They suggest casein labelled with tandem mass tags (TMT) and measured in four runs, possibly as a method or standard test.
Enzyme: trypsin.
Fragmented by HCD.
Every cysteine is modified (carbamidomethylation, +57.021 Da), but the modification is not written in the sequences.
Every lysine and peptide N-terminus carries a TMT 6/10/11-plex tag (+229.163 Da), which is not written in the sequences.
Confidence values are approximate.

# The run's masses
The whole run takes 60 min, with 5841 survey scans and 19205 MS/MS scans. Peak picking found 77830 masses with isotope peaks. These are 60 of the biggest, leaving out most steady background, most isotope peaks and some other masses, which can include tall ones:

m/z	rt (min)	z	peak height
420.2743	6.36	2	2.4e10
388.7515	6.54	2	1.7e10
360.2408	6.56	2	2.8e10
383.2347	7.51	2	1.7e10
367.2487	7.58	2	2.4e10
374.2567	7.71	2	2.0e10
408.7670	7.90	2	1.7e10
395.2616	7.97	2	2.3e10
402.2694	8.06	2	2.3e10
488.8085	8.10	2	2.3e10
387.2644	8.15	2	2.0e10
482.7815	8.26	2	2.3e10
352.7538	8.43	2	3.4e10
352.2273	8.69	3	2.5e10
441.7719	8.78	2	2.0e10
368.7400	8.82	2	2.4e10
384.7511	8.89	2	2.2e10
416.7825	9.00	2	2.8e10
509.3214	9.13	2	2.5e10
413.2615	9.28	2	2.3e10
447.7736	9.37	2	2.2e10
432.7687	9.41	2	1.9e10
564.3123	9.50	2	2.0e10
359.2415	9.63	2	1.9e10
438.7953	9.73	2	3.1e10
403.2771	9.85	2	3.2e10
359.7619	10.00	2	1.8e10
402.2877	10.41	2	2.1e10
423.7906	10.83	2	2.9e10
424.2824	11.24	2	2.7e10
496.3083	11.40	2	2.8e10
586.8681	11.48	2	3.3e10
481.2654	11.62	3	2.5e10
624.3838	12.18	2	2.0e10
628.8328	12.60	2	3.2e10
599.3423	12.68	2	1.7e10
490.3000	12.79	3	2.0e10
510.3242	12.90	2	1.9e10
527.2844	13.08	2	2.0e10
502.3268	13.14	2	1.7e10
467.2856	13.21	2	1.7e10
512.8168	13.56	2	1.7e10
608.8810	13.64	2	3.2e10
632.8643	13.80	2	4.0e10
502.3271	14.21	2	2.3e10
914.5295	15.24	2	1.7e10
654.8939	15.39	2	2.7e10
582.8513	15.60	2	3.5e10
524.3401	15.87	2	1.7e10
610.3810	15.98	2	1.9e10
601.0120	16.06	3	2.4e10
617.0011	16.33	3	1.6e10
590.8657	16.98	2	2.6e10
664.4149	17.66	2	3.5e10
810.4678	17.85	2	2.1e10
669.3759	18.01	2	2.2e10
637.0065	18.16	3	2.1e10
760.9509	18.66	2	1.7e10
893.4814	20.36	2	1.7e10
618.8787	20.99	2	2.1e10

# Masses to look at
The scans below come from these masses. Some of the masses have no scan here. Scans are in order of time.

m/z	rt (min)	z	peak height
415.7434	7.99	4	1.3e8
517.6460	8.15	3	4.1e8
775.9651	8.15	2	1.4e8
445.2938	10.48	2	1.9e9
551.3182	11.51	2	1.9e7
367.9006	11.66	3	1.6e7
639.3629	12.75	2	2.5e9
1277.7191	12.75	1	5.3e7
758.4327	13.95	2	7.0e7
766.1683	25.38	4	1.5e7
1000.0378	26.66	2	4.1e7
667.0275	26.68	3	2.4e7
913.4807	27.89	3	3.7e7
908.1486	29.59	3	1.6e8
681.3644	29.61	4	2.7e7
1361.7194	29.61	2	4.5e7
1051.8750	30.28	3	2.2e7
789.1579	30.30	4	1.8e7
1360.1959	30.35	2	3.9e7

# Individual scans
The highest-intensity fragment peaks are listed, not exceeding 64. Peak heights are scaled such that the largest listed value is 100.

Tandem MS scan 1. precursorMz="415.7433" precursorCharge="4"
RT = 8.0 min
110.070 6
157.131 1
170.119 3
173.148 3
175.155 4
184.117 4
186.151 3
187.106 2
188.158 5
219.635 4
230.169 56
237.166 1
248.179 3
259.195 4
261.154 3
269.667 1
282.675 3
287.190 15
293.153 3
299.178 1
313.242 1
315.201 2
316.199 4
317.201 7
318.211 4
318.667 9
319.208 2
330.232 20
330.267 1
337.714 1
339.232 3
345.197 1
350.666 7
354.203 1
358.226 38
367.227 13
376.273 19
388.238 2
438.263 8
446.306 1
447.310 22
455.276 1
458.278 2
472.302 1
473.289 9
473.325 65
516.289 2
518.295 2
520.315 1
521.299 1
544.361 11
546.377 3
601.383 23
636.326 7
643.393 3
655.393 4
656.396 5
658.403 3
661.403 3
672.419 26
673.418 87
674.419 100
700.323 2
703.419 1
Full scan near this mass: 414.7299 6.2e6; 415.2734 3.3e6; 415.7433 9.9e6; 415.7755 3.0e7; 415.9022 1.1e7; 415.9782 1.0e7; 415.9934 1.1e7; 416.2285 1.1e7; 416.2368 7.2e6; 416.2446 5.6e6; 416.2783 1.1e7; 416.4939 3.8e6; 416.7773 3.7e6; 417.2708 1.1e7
Annotation:
* 376.273 = y1
* 473.325 = y2
* 237.166 = y2++
* 544.361 = y3
* 316.199 = y4++
* 317.201 = b1
* 230.169 = tag ion
Possible sequences:
1) SIQASVDVSAPK: less likely, 30%

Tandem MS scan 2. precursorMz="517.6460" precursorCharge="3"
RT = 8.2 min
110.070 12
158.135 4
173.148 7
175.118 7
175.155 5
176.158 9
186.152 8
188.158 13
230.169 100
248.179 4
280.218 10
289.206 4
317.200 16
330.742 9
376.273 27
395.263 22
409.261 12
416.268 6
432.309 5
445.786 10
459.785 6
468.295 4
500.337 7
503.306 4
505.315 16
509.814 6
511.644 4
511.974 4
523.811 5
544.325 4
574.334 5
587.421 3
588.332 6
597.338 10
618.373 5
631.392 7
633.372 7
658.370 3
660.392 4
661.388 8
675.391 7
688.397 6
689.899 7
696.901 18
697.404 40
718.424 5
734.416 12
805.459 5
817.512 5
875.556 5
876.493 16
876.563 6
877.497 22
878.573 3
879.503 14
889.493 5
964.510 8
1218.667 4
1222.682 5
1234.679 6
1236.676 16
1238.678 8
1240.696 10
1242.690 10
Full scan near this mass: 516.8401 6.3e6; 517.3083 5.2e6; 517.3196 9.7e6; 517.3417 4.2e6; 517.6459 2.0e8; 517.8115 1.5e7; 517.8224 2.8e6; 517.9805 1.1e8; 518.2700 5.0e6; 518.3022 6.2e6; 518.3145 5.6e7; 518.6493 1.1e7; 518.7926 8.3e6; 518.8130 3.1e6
Annotation:
* 376.273 = y1
* 505.315 = y2
* 633.372 = y3
* 734.416 = y4
* 964.510 = y6
* 587.421 = b1
* 817.512 = b3
* 409.261 = b3++
* 459.785 = b4++
* 523.811 = b5++
* 588.332 = b6++
* 511.644 = precursor-H2O+++
* 511.974 = precursor-NH3+++
* 230.169 = tag ion
Possible sequences:
1) KTETQEK: almost certain, 99%

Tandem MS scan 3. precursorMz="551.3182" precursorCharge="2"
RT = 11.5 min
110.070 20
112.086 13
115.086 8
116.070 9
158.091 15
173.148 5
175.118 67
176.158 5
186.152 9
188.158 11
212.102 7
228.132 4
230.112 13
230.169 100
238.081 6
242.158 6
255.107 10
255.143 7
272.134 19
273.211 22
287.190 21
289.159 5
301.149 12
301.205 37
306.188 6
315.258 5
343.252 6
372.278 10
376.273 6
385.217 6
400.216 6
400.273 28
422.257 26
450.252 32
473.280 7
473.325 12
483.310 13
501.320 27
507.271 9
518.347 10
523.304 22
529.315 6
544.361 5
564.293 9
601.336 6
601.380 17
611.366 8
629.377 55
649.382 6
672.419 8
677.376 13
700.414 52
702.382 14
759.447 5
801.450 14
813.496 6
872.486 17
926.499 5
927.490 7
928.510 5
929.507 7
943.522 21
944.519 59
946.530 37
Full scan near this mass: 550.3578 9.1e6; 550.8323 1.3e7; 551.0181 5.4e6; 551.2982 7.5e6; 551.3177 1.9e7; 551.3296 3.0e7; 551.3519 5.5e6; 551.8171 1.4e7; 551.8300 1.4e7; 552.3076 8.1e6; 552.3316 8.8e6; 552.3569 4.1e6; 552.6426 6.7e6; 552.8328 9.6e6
Annotation:
* 175.118 = y1
* 507.271 = b2
* 564.293 = b3
* 677.376 = b4
* 158.091 = y1-NH3
* 649.382 = a4
* 110.070 = imm H
* 112.086 = imm R-NH3
* 230.169 = tag ion
Possible sequences:
1) YNGLIHR: highly likely, 85%

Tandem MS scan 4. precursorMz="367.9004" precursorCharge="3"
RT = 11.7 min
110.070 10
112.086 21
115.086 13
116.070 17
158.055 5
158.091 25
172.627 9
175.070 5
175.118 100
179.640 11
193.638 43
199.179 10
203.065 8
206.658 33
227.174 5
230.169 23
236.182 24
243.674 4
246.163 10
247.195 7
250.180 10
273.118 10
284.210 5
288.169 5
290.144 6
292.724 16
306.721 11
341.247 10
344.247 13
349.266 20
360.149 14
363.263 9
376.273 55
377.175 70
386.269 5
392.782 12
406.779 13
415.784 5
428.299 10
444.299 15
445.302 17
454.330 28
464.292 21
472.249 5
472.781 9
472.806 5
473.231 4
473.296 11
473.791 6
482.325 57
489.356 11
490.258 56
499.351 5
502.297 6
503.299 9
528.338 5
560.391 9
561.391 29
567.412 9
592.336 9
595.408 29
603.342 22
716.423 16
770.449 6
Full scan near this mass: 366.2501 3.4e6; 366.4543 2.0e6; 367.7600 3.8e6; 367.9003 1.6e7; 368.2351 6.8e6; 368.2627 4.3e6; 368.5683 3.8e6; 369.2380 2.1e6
Annotation:
* 175.118 = y1
* 290.144 = y2
* 377.175 = y3
* 490.258 = y4
* 603.342 = y5
* 716.423 = y6
* 386.269 = b1
* 193.638 = b1++
* 499.351 = b2
* 250.180 = b2++
* 306.721 = b3++
* 363.263 = b4++
* 406.779 = b5++
* 464.292 = b6++
* 158.091 = y1-NH3
* 273.118 = y2-NH3
* 360.149 = y3-NH3
* 472.249 = y4-H2O
* 473.231 = y4-NH3
* 482.325 = b2-NH3
* 595.408 = b3-NH3
* 175.070 = int SD-CO
* 199.179 = int LI-CO
* 203.065 = int SD
* 227.174 = int LI
* 112.086 = imm R-NH3
* 230.169 = tag ion
Possible sequences:
1) RLIISDR: almost certain, 99%

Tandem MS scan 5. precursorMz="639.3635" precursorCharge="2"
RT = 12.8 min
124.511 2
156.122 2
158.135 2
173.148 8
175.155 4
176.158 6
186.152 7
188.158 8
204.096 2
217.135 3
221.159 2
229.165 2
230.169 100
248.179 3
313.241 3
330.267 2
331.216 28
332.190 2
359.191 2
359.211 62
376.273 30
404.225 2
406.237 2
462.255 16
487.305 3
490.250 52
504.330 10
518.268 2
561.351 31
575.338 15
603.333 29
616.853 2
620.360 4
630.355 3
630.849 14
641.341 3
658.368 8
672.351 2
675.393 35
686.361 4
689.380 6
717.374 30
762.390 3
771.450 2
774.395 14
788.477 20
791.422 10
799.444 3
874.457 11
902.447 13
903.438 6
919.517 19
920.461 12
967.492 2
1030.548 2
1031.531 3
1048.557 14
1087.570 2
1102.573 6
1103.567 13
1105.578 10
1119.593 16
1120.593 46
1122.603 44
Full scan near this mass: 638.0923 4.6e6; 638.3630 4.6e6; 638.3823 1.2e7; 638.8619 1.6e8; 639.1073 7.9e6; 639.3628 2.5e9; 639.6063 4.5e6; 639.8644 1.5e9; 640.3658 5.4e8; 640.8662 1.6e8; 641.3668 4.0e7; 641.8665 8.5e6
Annotation:
* 376.273 = y1
* 504.330 = y2
* 561.351 = y3
* 675.393 = y4
* 788.477 = y5
* 919.517 = y6
* 359.211 = b1
* 490.250 = b2
* 603.333 = b3
* 717.374 = b4
* 774.395 = b5
* 902.447 = b6
* 487.305 = y2-NH3
* 658.368 = y4-NH3
* 771.450 = y5-NH3
* 331.216 = a1
* 462.255 = a2
* 575.338 = a3
* 689.380 = a4
* 874.457 = a6
* 630.355 = precursor-H2O++
* 630.849 = precursor-NH3++
* 230.169 = tag ion
Possible sequences:
1) EMLNGQK: almost certain, 99%

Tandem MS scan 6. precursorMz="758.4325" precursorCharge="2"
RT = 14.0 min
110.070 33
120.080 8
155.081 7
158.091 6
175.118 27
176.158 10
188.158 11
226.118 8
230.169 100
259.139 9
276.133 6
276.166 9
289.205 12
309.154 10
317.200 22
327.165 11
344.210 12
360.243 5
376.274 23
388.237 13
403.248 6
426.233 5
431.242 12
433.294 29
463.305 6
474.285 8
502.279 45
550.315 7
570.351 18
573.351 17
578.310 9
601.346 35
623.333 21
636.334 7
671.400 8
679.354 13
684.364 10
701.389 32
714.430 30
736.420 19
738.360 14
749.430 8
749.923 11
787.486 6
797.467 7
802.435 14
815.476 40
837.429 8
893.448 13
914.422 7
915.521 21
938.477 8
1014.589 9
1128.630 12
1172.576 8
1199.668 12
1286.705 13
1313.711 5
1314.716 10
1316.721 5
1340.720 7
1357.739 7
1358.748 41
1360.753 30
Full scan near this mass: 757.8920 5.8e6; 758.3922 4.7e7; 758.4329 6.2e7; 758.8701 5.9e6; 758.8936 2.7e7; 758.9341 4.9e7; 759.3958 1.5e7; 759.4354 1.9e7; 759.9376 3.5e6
Annotation:
* 175.118 = y1
* 276.166 = y2
* 701.389 = y7
* 802.435 = y8
* 915.521 = y9
* 1014.589 = y10
* 1128.630 = y11
* 1199.668 = y12
* 317.200 = b1
* 388.237 = b2
* 502.279 = b3
* 601.346 = b4
* 714.430 = b5
* 815.476 = b6
* 158.091 = y1-NH3
* 259.139 = y2-NH3
* 684.364 = y7-NH3
* 797.467 = b6-H2O
* 289.205 = a1
* 360.243 = a2
* 474.285 = a3
* 573.351 = a4
* 787.486 = a6
* 749.430 = precursor-H2O++
* 749.923 = precursor-NH3++
* 226.118 = int PGA
* 327.165 = int TPGA
* 426.233 = int PGATV
* 230.169 = tag ion
Possible sequences:
1) SANVLTPGATVTR: almost certain, 99%

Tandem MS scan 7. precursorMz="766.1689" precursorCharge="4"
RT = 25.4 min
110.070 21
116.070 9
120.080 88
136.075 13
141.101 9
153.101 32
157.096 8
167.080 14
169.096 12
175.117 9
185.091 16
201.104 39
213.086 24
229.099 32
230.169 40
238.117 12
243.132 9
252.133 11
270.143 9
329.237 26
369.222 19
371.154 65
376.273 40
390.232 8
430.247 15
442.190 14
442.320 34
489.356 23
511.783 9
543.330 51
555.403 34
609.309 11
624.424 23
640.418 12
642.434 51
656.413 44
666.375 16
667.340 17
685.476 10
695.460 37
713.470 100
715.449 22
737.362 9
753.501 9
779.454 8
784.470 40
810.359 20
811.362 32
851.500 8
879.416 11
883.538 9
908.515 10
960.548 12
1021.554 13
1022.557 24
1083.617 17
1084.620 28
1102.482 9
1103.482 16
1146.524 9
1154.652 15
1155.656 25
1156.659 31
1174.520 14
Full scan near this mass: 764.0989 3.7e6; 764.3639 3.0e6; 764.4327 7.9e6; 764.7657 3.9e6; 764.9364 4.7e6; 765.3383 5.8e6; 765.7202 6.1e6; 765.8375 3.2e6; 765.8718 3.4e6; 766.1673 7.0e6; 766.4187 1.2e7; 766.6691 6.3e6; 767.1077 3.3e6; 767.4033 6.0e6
Annotation:
* 376.273 = y1
* 489.356 = y2
* 715.449 = y4
* 960.548 = y7
* 430.247 = b2
* 543.330 = b3
* 656.413 = b4
* 784.470 = b5
* 883.538 = b6
* 136.075 = imm Y
* 230.169 = tag ion
Possible sequences:
1) AELIQVTAGDPATLEYTVSGTPELK: highly likely, 90%

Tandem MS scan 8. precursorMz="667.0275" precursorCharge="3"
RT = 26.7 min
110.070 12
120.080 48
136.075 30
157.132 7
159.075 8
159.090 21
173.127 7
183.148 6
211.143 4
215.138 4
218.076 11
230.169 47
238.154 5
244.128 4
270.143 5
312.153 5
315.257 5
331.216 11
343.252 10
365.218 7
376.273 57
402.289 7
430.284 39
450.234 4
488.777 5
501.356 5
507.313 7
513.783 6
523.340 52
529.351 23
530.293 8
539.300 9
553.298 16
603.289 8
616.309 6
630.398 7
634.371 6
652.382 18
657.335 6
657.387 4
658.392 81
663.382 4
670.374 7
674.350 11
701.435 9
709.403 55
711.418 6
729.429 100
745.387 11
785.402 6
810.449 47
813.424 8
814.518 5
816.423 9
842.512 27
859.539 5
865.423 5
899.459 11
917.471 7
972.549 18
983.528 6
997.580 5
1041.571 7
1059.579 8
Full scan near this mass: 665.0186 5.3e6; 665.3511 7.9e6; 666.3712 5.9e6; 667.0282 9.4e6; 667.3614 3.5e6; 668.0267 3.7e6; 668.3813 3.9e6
Annotation:
* 376.273 = y1
* 507.313 = y2
* 670.374 = y3
* 785.402 = y4
* 331.216 = b1
* 430.284 = b2
* 674.350 = b4
* 745.387 = b5
* 816.423 = b6
* 917.471 = b7
* 899.459 = b7-H2O
* 402.289 = a2
* 244.128 = int AAT
* 136.075 = imm Y
* 230.169 = tag ion
Possible sequences:
1) TVDEAATLALDYMK: almost certain, 99%

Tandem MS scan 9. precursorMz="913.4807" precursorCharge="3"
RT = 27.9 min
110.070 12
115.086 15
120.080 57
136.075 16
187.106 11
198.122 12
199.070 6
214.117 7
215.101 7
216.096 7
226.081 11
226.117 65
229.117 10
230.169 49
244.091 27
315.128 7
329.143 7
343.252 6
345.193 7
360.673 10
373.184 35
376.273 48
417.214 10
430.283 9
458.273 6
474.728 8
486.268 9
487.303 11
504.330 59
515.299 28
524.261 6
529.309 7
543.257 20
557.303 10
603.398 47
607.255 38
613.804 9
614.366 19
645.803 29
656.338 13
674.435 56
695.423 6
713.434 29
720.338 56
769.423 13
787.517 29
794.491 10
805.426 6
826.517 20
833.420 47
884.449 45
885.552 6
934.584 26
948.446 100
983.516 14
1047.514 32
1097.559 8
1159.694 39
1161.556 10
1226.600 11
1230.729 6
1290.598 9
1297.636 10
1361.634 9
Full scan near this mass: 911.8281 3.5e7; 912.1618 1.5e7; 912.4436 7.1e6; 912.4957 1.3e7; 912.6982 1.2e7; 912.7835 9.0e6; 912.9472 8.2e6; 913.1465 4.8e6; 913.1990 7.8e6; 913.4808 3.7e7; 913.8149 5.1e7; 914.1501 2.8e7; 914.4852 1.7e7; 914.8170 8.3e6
Annotation:
* 376.273 = y1
* 504.330 = y2
* 603.398 = y3
* 674.435 = y4
* 787.517 = y5
* 934.584 = y6
* 1159.694 = y8
* 1230.729 = y9
* 345.193 = b1
* 607.255 = b3
* 720.338 = b4
* 833.420 = b5
* 948.446 = b6
* 1047.514 = b7
* 1161.556 = b8
* 1290.598 = b9
* 1361.634 = b10
* 487.303 = y2-NH3
* 543.257 = b3-CH4SO
* 656.338 = b4-CH4SO
* 769.423 = b5-CH4SO
* 884.449 = b6-CH4SO
* 983.516 = b7-CH4SO
* 1097.559 = b8-CH4SO
* 1226.600 = b9-CH4SO
* 1297.636 = b10-CH4SO
* 805.426 = a5
* 187.106 = int DV-CO
* 198.122 = int PQ-CO
* 214.117 = int VN
* 215.101 = int DV
* 216.096 = int NE-CO
* 226.081 = int NE-H2O
* 226.117 = int PQ
* 229.117 = int DL
* 244.091 = int NE
* 315.128 = int NEA
* 329.143 = int DVN
* 373.184 = int PQF
* 486.268 = int PQFL
* 557.303 = int PQFLA
* 120.080 = imm F
* 230.169 = tag ion
Possible sequences:
1) DM(+15.99)DLIDVNEAFAPQFLAVQK: almost certain, 99%

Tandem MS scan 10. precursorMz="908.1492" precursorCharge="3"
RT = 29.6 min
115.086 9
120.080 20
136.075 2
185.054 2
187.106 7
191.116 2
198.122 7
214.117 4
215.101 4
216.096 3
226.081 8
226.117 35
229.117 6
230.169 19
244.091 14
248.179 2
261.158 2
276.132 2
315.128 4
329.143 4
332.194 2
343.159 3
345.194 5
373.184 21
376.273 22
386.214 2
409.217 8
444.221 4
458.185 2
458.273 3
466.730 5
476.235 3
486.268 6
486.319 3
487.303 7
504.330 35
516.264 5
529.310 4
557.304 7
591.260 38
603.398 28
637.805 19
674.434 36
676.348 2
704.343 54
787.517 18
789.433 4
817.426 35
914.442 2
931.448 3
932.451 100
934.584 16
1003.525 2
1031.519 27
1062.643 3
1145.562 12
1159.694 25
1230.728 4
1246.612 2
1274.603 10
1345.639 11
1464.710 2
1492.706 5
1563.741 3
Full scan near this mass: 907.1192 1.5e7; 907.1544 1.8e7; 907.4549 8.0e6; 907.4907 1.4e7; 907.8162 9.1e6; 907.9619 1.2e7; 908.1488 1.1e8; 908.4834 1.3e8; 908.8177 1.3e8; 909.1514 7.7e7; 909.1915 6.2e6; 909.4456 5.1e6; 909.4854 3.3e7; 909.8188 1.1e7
Against scan 9, the neutral mass is about 15.99 Da lighter. The peaks in common include scan 9's y1, y2, y3, y4, y5, y6, y8 and y9. Moved by the same mass: scan 9's b3 to 591.260, b4 to 704.343, b5 to 817.426, b6 to 932.451, b7 to 1031.519.
Annotation:
* 376.273 = y1
* 504.330 = y2
* 603.398 = y3
* 674.434 = y4
* 787.517 = y5
* 934.584 = y6
* 1062.643 = y7
* 1159.694 = y8
* 1230.728 = y9
* 345.194 = b1
* 476.235 = b2
* 591.260 = b3
* 704.343 = b4
* 817.426 = b5
* 932.451 = b6
* 1031.519 = b7
* 1145.562 = b8
* 1274.603 = b9
* 1345.639 = b10
* 1492.706 = b11
* 1563.741 = b12
* 486.319 = y2-H2O
* 487.303 = y2-NH3
* 914.442 = b6-H2O
* 676.348 = a4
* 789.433 = a5
* 1003.525 = a7
* 1246.612 = a9
* 1464.710 = a11
* 187.106 = int DV-CO
* 198.122 = int PQ-CO
* 214.117 = int VN
* 215.101 = int DV
* 216.096 = int NE-CO
* 226.081 = int NE-H2O
* 226.117 = int PQ
* 229.117 = int DL
* 244.091 = int NE
* 261.158 = int FL
* 276.132 = int QF
* 315.128 = int NEA
* 329.143 = int DVN
* 332.194 = int FLA
* 343.159 = int VNE
* 373.184 = int PQF
* 444.221 = int FAPQ
* 458.185 = int DVNE
* 486.268 = int PQFL
* 557.304 = int PQFLA
* 120.080 = imm F
* 230.169 = tag ion
Possible sequences:
1) DMDLIDVNEAFAPQFLAVQK: almost certain, 99%

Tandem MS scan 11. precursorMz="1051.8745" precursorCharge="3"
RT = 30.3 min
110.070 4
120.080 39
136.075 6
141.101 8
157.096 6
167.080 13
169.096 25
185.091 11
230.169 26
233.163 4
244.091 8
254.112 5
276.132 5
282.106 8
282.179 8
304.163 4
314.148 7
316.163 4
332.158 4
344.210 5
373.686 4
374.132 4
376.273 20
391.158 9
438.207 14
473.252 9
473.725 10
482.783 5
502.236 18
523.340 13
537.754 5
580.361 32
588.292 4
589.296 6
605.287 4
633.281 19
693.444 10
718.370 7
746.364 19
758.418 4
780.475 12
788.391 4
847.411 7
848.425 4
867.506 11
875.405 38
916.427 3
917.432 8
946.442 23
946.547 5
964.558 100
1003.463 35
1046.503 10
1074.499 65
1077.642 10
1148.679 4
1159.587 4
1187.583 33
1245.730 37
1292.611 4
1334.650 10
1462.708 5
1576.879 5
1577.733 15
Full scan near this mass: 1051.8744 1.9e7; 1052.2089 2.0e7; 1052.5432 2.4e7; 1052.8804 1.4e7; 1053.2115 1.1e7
Annotation:
* 376.273 = y1
* 523.340 = y2
* 580.361 = y3
* 693.444 = y4
* 780.475 = y5
* 867.506 = y6
* 964.558 = y7
* 482.783 = y7++
* 1077.642 = y8
* 1148.679 = y9
* 1245.730 = y10
* 1576.879 = y13
* 344.210 = b1
* 473.252 = b2
* 633.281 = b3
* 746.364 = b4
* 875.405 = b5
* 946.442 = b6
* 1003.463 = b7
* 1074.499 = b8
* 1187.583 = b9
* 1334.650 = b10
* 1462.708 = b11
* 1577.733 = b12
* 946.547 = y7-H2O
* 605.287 = a3
* 718.370 = a4
* 847.411 = a5
* 1046.503 = a8
* 1159.587 = a9
* 141.101 = int PA-CO
* 157.096 = int PS-CO
* 167.080 = int PS-H2O
* 169.096 = int PA
* 185.091 = int PS
* 244.091 = int QD
* 276.132 = int FQ
* 282.179 = int PAL
* 314.148 = int PSF-H2O
* 316.163 = int FPA
* 332.158 = int PSF
* 391.158 = int FQD
* 589.296 = int PSSLGF
* 120.080 = imm F
* 230.169 = tag ion
Possible sequences:
1) NECLEAGALFQDPSFPALPSSLGFK: almost certain, 99%

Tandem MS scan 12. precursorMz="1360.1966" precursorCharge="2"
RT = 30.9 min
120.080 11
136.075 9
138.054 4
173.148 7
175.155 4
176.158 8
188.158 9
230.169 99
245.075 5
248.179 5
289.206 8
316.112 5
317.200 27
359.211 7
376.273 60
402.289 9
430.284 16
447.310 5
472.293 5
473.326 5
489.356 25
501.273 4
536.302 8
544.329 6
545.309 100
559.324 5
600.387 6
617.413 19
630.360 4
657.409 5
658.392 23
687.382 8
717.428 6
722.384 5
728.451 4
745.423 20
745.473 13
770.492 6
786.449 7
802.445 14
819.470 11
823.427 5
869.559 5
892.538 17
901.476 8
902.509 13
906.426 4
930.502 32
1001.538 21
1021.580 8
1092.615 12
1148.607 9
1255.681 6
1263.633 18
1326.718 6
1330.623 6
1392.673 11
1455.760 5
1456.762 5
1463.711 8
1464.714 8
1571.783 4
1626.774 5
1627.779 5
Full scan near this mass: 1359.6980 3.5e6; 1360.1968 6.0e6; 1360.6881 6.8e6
Annotation: no ion series assigned
Possible sequences: unassigned

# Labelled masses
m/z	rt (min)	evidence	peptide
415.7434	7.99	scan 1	SIQASVDVSAPK (only a guess)
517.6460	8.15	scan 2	KTETQEK
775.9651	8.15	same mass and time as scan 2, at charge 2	KTETQEK
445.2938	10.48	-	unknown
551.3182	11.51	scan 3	YNGLIHR
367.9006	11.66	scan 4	RLIISDR
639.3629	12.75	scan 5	EMLNGQK
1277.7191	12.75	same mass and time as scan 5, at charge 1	EMLNGQK
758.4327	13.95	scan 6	SANVLTPGATVTR
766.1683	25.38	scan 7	AELIQVTAGDPATLEYTVSGTPELK
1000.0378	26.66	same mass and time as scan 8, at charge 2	TVDEAATLALDYMK
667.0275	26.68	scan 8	TVDEAATLALDYMK
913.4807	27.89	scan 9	DM(+15.99)DLIDVNEAFAPQFLAVQK
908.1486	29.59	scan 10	DMDLIDVNEAFAPQFLAVQK
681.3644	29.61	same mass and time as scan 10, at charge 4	DMDLIDVNEAFAPQFLAVQK
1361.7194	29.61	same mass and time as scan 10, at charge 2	DMDLIDVNEAFAPQFLAVQK
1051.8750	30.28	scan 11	NECLEAGALFQDPSFPALPSSLGFK
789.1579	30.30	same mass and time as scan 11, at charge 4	NECLEAGALFQDPSFPALPSSLGFK
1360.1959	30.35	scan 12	unknown